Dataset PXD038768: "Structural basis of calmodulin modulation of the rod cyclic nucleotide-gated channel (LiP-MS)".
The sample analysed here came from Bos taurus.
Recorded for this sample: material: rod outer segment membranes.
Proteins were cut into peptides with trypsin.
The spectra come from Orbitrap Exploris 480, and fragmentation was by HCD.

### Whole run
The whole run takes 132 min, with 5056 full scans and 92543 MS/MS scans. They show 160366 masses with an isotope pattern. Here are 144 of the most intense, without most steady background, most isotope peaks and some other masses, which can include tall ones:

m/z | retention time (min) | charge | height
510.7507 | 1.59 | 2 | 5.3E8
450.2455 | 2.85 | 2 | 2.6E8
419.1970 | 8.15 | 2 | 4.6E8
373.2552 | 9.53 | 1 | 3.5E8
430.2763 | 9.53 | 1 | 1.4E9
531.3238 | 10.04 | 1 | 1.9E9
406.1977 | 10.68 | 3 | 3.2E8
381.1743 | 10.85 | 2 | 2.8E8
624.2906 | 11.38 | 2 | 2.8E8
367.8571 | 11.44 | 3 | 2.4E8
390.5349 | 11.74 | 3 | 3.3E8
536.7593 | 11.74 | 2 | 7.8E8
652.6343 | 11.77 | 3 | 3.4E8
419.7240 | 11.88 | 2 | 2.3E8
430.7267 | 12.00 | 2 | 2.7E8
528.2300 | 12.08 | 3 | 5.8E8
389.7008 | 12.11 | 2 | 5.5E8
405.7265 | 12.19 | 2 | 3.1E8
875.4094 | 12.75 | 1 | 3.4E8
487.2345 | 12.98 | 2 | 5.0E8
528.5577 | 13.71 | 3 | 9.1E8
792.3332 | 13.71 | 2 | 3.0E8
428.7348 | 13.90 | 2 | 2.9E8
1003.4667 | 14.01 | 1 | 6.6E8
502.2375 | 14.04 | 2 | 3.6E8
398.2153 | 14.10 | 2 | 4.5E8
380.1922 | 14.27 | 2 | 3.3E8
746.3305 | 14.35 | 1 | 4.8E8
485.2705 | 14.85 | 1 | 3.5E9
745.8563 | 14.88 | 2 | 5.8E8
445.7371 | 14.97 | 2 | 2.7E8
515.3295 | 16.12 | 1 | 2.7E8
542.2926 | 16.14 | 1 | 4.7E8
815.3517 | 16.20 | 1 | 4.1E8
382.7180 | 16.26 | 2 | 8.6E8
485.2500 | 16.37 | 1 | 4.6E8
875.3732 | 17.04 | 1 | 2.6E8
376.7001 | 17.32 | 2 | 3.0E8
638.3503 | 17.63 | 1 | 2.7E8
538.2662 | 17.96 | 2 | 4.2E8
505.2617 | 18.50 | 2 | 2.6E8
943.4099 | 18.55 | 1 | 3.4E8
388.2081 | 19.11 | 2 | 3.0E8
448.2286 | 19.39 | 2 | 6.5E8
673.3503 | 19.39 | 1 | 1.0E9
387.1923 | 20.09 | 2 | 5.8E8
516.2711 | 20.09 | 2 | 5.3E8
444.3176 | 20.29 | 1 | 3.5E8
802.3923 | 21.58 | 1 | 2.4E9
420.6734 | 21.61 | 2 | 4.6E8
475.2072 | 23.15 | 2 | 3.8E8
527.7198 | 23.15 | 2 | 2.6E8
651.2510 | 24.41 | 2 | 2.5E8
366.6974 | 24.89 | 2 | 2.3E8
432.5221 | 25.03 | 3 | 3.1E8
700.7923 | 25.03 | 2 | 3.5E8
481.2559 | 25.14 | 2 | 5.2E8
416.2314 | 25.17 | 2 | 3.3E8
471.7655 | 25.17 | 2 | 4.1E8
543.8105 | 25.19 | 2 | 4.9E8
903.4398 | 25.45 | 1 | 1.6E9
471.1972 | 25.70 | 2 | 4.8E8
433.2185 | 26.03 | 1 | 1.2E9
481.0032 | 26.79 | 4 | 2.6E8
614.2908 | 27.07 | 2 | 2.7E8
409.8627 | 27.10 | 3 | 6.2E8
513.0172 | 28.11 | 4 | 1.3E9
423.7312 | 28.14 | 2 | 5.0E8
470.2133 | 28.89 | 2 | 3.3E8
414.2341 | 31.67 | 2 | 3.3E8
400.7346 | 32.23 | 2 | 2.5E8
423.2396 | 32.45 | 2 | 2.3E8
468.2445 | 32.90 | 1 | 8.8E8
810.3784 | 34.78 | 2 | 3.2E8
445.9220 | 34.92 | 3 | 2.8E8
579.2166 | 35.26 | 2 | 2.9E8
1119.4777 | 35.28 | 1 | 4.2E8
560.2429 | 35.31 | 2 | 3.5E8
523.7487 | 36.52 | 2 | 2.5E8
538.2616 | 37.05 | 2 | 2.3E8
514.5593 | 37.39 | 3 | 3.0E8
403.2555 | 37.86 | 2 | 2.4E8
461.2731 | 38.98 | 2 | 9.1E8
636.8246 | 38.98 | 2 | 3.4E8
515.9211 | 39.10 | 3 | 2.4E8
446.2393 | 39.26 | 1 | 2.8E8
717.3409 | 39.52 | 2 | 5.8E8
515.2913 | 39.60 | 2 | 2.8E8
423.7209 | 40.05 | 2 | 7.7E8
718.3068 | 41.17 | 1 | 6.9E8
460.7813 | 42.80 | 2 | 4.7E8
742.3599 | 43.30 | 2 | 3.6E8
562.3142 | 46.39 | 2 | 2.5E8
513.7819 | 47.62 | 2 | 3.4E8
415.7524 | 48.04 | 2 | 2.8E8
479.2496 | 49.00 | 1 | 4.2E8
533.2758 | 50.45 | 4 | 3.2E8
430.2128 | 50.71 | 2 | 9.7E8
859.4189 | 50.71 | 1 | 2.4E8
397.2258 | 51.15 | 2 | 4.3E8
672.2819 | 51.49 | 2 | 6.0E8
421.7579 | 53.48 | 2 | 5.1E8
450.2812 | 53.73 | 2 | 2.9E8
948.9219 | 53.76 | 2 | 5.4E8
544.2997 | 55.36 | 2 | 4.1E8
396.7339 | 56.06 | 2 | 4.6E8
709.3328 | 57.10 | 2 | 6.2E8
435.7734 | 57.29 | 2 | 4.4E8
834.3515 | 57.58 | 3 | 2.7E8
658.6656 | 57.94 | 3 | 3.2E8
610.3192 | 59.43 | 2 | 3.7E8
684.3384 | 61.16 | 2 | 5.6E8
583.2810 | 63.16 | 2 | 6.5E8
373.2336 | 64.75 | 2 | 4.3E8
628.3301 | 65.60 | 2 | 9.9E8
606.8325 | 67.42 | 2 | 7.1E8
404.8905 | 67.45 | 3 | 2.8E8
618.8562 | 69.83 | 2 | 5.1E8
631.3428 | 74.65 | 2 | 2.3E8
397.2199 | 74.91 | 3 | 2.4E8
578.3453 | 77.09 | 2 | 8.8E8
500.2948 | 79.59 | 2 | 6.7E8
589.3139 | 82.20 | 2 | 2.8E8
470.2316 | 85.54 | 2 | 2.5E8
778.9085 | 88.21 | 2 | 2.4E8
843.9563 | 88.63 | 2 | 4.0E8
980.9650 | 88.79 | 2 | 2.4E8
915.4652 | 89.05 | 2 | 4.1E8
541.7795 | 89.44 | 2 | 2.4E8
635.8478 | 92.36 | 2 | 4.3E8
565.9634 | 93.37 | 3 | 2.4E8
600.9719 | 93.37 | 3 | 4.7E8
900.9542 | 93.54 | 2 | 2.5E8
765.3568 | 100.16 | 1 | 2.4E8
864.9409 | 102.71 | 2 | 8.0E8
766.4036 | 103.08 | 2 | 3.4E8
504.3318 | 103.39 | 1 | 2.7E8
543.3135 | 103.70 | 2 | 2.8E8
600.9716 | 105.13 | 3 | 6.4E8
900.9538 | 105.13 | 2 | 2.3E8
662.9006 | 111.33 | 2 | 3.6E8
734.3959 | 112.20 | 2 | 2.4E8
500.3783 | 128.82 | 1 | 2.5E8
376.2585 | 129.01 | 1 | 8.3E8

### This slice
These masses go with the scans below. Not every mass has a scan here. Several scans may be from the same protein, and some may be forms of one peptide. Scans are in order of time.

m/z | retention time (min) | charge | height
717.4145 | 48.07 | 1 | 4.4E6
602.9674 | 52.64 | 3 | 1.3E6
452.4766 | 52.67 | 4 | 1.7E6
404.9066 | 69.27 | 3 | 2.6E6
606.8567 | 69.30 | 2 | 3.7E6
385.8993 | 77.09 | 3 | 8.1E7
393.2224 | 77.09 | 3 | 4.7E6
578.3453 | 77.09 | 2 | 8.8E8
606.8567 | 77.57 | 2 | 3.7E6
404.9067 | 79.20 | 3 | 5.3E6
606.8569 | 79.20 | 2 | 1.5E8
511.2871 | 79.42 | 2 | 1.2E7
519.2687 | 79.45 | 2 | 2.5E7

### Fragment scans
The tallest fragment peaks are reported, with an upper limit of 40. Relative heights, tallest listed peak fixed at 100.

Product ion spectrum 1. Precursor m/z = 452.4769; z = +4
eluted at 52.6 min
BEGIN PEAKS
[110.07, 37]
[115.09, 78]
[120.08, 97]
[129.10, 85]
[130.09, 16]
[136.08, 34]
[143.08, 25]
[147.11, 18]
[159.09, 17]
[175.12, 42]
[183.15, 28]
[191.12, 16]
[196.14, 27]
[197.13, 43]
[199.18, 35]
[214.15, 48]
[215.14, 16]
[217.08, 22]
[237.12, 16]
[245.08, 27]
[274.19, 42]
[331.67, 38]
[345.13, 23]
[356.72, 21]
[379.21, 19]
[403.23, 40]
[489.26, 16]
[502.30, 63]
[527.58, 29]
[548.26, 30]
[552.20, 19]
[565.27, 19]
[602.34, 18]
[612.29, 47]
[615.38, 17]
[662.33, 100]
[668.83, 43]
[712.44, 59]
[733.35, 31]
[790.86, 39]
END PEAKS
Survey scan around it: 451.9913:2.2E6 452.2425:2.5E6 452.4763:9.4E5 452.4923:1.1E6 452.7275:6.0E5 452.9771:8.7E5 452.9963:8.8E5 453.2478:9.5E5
Assigned peaks: 175.12 = y1 +R | 552.20 = y4 +C[Carbamidomethyl]C[Carbamidomethyl]G | 345.13 = y5^2 +H | 548.26 = y8^2 +LRH | 612.29 = y9^2 +Q | 668.83 = y10^2 +L | 733.35 = y11^2 +E | 790.86 = y12^2 +D | 527.58 = y12^3 | 565.27 = y13^3 +L | 199.18 = a2 | 110.07 = H immonium
ID: LLDELQLRHHC[Carbamidomethyl]C[Carbamidomethyl]GR, probability 99%
Likely also present: AAFSKDESKEPIVEVR (4+), giving 143.08 = b2 | 274.19 = y2 | 403.23 = y3 | 502.30 = y4 | 615.38 = y5 | 712.44 = y6

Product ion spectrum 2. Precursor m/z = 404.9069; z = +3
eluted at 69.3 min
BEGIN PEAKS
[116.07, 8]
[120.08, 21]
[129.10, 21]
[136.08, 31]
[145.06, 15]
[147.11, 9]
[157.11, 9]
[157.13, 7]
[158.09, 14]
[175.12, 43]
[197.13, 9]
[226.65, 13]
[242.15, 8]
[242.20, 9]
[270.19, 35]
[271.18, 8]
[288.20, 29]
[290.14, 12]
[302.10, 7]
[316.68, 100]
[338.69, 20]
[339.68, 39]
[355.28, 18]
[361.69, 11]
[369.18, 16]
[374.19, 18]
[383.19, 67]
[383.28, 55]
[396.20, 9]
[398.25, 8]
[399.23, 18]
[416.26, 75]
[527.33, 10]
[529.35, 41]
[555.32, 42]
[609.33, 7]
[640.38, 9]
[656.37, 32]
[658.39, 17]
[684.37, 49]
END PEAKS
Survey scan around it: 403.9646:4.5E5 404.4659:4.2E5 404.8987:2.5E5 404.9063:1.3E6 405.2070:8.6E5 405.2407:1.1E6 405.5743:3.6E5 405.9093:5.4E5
Assigned peaks: 175.12 = y1 +R | 288.20 = y2 +L | 416.26 = y3 +Q | 529.35 = y4 +L | 658.39 = y5 +E | 270.19 = b2 +RL | 383.28 = b3 +L | 555.32 = b4 +D[Carbamidomethyl] | 684.37 = b5 +E | 157.11 = y1-H2O | 158.09 = y1-NH3 | 271.18 = y2-NH3 | 398.25 = y3-H2O | 640.38 = y5-H2O | 242.20 = a2 | 355.28 = a3 | 527.33 = a4 | 656.37 = a5 | 242.15 = int. LQ | 302.10 = int. D[Carbamidomethyl]E
ID: RLLD[Carbamidomethyl]ELQLR, probability 85%

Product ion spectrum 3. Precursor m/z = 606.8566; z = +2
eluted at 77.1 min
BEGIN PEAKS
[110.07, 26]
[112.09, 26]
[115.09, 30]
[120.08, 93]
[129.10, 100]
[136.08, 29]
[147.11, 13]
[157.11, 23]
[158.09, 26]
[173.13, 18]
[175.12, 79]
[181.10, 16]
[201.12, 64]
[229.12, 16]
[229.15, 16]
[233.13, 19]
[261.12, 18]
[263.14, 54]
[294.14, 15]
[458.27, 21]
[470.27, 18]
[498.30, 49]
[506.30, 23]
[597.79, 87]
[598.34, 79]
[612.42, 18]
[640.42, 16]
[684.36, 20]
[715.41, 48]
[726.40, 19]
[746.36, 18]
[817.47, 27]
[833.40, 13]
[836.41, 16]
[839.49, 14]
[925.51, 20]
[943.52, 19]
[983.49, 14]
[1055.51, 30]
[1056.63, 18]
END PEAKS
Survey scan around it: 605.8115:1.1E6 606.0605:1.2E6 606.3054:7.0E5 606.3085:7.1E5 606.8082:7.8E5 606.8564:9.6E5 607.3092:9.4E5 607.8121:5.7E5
Assigned peaks: 175.12 = y1 +R | 715.41 = y5 | 943.52 = y7 +LD | 498.30 = b4 | 684.36 = b5 +E[Carbamidomethyl] | 925.51 = b7 +LQ | 157.11 = y1-H2O | 158.09 = y1-NH3 | 598.34 = prec-NH3^2 | 112.09 = R-NH3 immonium
ID: RLLDE[Carbamidomethyl]LQLR, probability 90%

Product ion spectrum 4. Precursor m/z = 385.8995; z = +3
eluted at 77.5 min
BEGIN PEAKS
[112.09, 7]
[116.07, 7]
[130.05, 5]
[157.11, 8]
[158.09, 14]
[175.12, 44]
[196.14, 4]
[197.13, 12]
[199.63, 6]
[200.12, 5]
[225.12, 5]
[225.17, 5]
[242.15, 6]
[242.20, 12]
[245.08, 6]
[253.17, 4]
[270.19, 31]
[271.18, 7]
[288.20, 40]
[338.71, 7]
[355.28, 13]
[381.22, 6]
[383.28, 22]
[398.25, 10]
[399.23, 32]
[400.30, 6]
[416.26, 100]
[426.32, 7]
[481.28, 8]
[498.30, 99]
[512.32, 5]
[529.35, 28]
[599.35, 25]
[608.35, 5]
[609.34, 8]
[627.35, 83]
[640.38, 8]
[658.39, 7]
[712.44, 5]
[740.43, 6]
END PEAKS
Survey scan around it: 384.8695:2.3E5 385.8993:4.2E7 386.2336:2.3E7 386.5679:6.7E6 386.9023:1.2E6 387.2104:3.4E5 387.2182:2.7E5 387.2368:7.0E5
Compared with scan 3, this peptide measures about 57.02 Da lighter. Recurring here: scan 3's b4 and y1. Shifted by that mass: scan 3's b5 to 627.35, y5 to 658.39.
Assigned peaks: 175.12 = y1 +R | 288.20 = y2 +L | 416.26 = y3 +Q | 529.35 = y4 +L | 658.39 = y5 +E | 270.19 = b2 +RL | 383.28 = b3 +L | 498.30 = b4 +D | 627.35 = b5 +E | 740.43 = b6 +L | 157.11 = y1-H2O | 158.09 = y1-NH3 | 271.18 = y2-NH3 | 398.25 = y3-H2O | 399.23 = y3-NH3 | 200.12 = y3-NH3^2 | 512.32 = y4-NH3 | 640.38 = y5-H2O | 253.17 = b2-NH3 | 481.28 = b4-NH3 | 609.34 = b5-H2O | 242.20 = a2 | 355.28 = a3 | 599.35 = a5 | 712.44 = a6 | 242.15 = int. LQ | 245.08 = int. DE | 112.09 = R-NH3 immonium
ID: RLLDELQLR, probability 99%

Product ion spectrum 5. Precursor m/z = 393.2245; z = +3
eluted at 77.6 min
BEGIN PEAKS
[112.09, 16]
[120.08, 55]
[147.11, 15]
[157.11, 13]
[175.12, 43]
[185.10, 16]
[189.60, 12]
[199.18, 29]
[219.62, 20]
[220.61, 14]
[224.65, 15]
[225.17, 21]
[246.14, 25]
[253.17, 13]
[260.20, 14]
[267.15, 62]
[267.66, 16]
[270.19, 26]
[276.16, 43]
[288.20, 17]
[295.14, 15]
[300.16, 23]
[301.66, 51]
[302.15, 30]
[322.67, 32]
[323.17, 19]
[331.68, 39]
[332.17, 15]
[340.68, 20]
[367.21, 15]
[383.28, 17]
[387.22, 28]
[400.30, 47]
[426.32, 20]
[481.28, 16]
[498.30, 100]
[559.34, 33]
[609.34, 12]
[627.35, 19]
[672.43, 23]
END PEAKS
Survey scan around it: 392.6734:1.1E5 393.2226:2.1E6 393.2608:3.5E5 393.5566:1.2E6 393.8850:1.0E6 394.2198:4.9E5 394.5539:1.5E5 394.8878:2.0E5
Compared with scan 4, this peptide measures about 21.98 Da heavier. Shared peaks include scan 4's b2, b3, b4, y1 and y2.
Assigned peaks: 175.12 = y1 +R | 288.20 = y2 +L | 270.19 = b2 +RL | 383.28 = b3 +L | 498.30 = b4 +D | 157.11 = y1-H2O | 332.17 = y5-NH3^2 | 253.17 = b2-NH3 | 481.28 = b4-NH3 | 387.22 = prec-H2O^3 | 112.09 = R-NH3 immonium
ID: RLLDELQLR with a sodium ion in place of a proton (+21.982 Da) (unlocalised), probability 90%

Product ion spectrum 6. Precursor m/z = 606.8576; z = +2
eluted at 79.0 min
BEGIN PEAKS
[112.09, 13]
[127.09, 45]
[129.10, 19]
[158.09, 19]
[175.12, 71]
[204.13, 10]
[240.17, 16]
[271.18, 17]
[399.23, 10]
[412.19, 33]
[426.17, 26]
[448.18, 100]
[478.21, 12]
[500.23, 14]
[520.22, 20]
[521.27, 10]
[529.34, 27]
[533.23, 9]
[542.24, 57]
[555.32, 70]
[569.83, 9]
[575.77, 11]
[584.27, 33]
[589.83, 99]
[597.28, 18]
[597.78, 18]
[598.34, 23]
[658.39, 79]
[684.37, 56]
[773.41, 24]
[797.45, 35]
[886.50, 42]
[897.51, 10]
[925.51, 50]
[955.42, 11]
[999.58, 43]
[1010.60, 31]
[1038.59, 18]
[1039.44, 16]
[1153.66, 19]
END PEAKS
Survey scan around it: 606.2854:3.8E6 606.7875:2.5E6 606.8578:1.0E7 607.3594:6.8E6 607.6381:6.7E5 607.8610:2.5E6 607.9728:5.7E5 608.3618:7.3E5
Same neutral mass as scan 2, in a different charge state, but 10 min later. A modification may sit on another residue here, which would move the fragments between the two sites. Shared peaks include scan 2's b4, b5, y1, y4 and y5.
Assigned peaks: 175.12 = y1 +R | 529.34 = y4 +LQL | 658.39 = y5 +E | 773.41 = y6 +D | 886.50 = y7 +L | 999.58 = y8 +L | 555.32 = b4 | 684.37 = b5 +E | 797.45 = b6 +L | 399.23 = b6^2 | 925.51 = b7 +Q | 1038.59 = b8 +L | 158.09 = y1-NH3 | 271.18 = y2-NH3 | 897.51 = a7 | 1010.60 = a8 | 598.34 = prec-NH3^2 | 112.09 = R-NH3 immonium
ID: [Carbamidomethyl]-RLLDELQLR, probability 85%

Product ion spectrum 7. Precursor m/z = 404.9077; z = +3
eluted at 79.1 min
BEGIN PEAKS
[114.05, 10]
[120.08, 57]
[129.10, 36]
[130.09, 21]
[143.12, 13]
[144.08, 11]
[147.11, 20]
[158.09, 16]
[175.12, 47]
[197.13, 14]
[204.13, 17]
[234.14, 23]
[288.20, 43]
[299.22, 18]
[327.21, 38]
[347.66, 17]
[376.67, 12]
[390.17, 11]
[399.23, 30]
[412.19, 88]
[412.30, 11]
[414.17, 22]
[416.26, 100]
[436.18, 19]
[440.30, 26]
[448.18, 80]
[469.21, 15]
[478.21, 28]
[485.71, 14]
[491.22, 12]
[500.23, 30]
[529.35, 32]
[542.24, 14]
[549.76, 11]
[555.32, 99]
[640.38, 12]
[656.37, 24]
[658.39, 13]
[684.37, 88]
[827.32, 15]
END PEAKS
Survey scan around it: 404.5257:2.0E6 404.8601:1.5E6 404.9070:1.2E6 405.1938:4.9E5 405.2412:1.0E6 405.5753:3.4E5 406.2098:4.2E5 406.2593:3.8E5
The same neutral mass as scan 6, in a different charge state and at about the same time. The peaks in common include that scan's b4, b5, y1, y4 and y5.
Assigned peaks: 175.12 = y1 +R | 288.20 = y2 +L | 416.26 = y3 +Q | 529.35 = y4 +L | 658.39 = y5 +E | 327.21 = b2 +[Carbamidomethyl]-RL | 440.30 = b3 +L | 555.32 = b4 +D | 684.37 = b5 +E | 158.09 = y1-NH3 | 640.38 = y5-H2O | 299.22 = a2 | 412.30 = a3 | 656.37 = a5
ID: [Carbamidomethyl]-RLLDELQLR, probability 70%

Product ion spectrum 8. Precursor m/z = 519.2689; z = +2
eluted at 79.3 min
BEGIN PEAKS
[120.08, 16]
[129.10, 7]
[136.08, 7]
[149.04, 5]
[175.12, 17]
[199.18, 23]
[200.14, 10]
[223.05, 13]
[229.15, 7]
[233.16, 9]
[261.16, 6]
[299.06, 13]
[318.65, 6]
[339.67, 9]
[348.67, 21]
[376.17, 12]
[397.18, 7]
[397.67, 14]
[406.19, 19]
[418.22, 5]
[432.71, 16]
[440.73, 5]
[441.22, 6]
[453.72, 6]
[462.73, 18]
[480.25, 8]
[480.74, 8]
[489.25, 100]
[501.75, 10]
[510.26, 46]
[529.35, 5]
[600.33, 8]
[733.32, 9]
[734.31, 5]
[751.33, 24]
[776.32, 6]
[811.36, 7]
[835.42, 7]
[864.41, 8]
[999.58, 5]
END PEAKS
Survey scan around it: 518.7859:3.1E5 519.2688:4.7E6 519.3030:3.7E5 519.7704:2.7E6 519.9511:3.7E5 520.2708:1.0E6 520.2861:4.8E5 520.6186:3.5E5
Assigned peaks: 175.12 = y1 +R | 529.35 = y4 +LQL | 811.36 = y6 +D[Cation:Ca]E | 406.19 = y6^2 | 462.73 = y7^2 +L | 397.18 = y6-H2O^2 | 397.67 = y6-NH3^2 | 453.72 = y7-H2O^2 | 199.18 = a2 | 510.26 = prec-H2O^2
ID: LLDELQLR, carrying a calcium ion in place of two protons (+37.947 Da) at an undetermined site, probability 90%

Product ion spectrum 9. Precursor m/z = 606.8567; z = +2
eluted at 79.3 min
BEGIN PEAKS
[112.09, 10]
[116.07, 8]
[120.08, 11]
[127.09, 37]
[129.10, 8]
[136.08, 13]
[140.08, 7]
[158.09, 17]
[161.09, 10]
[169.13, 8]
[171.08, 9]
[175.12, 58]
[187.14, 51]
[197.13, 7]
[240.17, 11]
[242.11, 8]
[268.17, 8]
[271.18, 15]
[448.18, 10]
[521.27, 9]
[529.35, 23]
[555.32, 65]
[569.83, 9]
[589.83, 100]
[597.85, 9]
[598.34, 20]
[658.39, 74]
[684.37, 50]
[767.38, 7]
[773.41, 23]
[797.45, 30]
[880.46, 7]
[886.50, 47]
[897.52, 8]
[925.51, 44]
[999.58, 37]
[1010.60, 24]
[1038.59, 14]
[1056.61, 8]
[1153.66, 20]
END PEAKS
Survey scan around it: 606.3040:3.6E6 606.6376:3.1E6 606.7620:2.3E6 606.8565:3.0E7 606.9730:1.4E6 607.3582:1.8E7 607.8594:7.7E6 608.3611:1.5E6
The same neutral mass as scan 2, in a different charge state, but 10 min later. A modification may sit on another residue here, which would move the fragments between the two sites. Recurring here: that scan's b4, b5, y1, y4 and y5.
Assigned peaks: 175.12 = y1 +R | 529.35 = y4 +LQL | 658.39 = y5 +E | 773.41 = y6 +D | 886.50 = y7 +L | 999.58 = y8 +L | 555.32 = b4 | 684.37 = b5 +E | 797.45 = b6 +L | 925.51 = b7 +Q | 1038.59 = b8 +L | 158.09 = y1-NH3 | 271.18 = y2-NH3 | 897.52 = a7 | 1010.60 = a8 | 597.85 = prec-H2O^2 | 598.34 = prec-NH3^2 | 112.09 = R-NH3 immonium
ID: [Carbamidomethyl]-RLLDELQLR, probability 70%

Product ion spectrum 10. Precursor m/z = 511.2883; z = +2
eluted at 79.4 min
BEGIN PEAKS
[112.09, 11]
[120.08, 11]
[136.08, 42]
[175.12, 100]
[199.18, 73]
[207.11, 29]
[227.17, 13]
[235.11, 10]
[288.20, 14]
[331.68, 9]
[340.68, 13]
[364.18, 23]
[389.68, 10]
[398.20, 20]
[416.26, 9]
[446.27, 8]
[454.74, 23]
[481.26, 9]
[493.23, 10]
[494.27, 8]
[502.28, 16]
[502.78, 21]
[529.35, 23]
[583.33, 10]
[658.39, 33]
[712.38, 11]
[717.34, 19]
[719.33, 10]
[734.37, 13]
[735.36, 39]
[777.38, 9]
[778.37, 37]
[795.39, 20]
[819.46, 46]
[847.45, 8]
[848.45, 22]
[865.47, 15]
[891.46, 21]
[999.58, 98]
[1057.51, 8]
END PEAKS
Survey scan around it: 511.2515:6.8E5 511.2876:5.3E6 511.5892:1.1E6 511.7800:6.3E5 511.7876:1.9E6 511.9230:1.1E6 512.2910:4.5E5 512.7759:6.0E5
Compared with scan 8, this peptide measures about 15.96 Da lighter. The peaks in common include scan 8's y1 and y4. Shifted by that mass, divided by the ion's charge: scan 8's y6 to 795.39, y6^2 to 398.20, y7^2 to 454.74.
Assigned peaks: 175.12 = y1 +R | 288.20 = y2 +L | 416.26 = y3 +Q | 529.35 = y4 +L | 658.39 = y5 +E | 795.39 = y6 +D[Cation:Na] | 398.20 = y6^2 | 454.74 = y7^2 +L | 227.17 = b2 +LL | 364.18 = b3 +D[Cation:Na] | 493.23 = b4 +E | 734.37 = b6 +LQ | 847.45 = b7 +L | 777.38 = y6-H2O | 778.37 = y6-NH3 | 389.68 = y6-NH3^2 | 891.46 = y7-NH3 | 717.34 = b6-NH3 | 199.18 = a2 | 819.46 = a7 | 502.28 = prec-H2O^2 | 502.78 = prec-NH3^2 | 112.09 = R-NH3 immonium
ID: LLDELQLR and a sodium ion in place of a proton (+21.982 Da), position not fixed by the fragments, probability 90%

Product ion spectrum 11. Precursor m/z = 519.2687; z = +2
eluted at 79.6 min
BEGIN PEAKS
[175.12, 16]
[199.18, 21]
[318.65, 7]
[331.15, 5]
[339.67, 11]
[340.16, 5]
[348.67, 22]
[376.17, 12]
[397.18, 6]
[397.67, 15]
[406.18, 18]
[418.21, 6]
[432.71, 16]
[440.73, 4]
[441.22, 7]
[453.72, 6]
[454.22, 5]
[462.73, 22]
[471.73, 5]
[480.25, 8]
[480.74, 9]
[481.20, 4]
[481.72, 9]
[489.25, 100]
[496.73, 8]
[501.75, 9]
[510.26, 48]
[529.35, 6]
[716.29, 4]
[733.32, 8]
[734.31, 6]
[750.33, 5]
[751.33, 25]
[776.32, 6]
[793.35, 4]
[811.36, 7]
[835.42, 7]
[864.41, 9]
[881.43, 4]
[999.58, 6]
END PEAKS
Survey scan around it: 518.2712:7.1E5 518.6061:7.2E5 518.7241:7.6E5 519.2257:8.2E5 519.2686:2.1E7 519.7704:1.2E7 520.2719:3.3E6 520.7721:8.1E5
The same precursor as scan 8 and at about the same time. Recurring here: that scan's y1, y4, y6, y6^2 and y7^2.
Assigned peaks: 175.12 = y1 +R | 529.35 = y4 +LQL | 811.36 = y6 +D[Cation:Ca]E | 406.18 = y6^2 | 462.73 = y7^2 +L | 750.33 = b6 | 793.35 = y6-H2O | 397.18 = y6-H2O^2 | 397.67 = y6-NH3^2 | 453.72 = y7-H2O^2 | 454.22 = y7-NH3^2 | 199.18 = a2 | 510.26 = prec-H2O^2
ID: LLDELQLR with a calcium ion in place of two protons (+37.947 Da) (unlocalised), probability 90%

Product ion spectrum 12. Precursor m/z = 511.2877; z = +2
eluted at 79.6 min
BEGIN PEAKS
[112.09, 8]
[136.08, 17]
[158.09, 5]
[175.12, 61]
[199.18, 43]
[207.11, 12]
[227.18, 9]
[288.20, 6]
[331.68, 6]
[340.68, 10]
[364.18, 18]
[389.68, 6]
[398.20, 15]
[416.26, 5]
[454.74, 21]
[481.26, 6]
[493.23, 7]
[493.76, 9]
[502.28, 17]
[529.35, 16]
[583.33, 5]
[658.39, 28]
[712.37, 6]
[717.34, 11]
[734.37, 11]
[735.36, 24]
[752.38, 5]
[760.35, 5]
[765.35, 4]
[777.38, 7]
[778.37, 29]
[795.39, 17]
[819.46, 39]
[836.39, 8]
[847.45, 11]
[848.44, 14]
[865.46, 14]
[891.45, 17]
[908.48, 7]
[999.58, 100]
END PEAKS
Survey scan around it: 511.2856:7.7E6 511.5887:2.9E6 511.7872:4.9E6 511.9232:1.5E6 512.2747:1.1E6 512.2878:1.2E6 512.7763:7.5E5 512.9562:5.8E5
Same precursor as scan 10 and at about the same time. Recurring here: that scan's y1, y2, y3, y4, y5, y6, y6^2 and y7^2.
Assigned peaks: 175.12 = y1 +R | 288.20 = y2 +L | 416.26 = y3 +Q | 529.35 = y4 +L | 658.39 = y5 +E | 795.39 = y6 +D[Cation:Na] | 398.20 = y6^2 | 908.48 = y7 +L | 454.74 = y7^2 | 227.18 = b2 +LL | 364.18 = b3 +D[Cation:Na] | 493.23 = b4 +E | 734.37 = b6 +LQ | 847.45 = b7 +L | 158.09 = y1-NH3 | 777.38 = y6-H2O | 778.37 = y6-NH3 | 891.45 = y7-NH3 | 717.34 = b6-NH3 | 199.18 = a2 | 819.46 = a7 | 502.28 = prec-H2O^2 | 112.09 = R-NH3 immonium
ID: LLDELQLR and a sodium ion in place of a proton (+21.982 Da), position not fixed by the fragments, probability 90%

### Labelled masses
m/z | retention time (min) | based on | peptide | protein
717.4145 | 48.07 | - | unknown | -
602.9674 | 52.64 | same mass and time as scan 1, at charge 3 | LLDELQLRHHC[Carbamidomethyl]C[Carbamidomethyl]GR | ROM1
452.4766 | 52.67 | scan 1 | LLDELQLRHHC[Carbamidomethyl]C[Carbamidomethyl]GR | ROM1
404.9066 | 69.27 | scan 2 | RLLD[Carbamidomethyl]ELQLR | ROM1
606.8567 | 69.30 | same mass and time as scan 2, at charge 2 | RLLD[Carbamidomethyl]ELQLR | ROM1
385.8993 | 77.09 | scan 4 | RLLDELQLR | ROM1
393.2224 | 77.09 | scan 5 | RLLDELQLR with a sodium ion in place of a proton (+21.982 Da) (unlocalised) | ROM1
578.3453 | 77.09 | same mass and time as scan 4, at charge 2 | RLLDELQLR | ROM1
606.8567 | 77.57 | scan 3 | RLLDE[Carbamidomethyl]LQLR | ROM1
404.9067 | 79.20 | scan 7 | [Carbamidomethyl]-RLLDELQLR (uncertain) | ROM1, if the peptide is right
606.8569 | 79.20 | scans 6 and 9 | [Carbamidomethyl]-RLLDELQLR | ROM1
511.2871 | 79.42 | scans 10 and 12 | LLDELQLR and a sodium ion in place of a proton (+21.982 Da), position not fixed by the fragments | ROM1
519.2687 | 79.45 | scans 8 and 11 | LLDELQLR, carrying a calcium ion in place of two protons (+37.947 Da) at an undetermined site | ROM1

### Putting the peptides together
- Scans 1, 2, 3, 4, 5, 6, 8, 10, 11 and 12: 3 peptides of Rod outer segment membrane protein 1 (ROM1, P52205). These scans cover residues 157-171 of its 351 residues. Scans 7 and 9 may belong here too.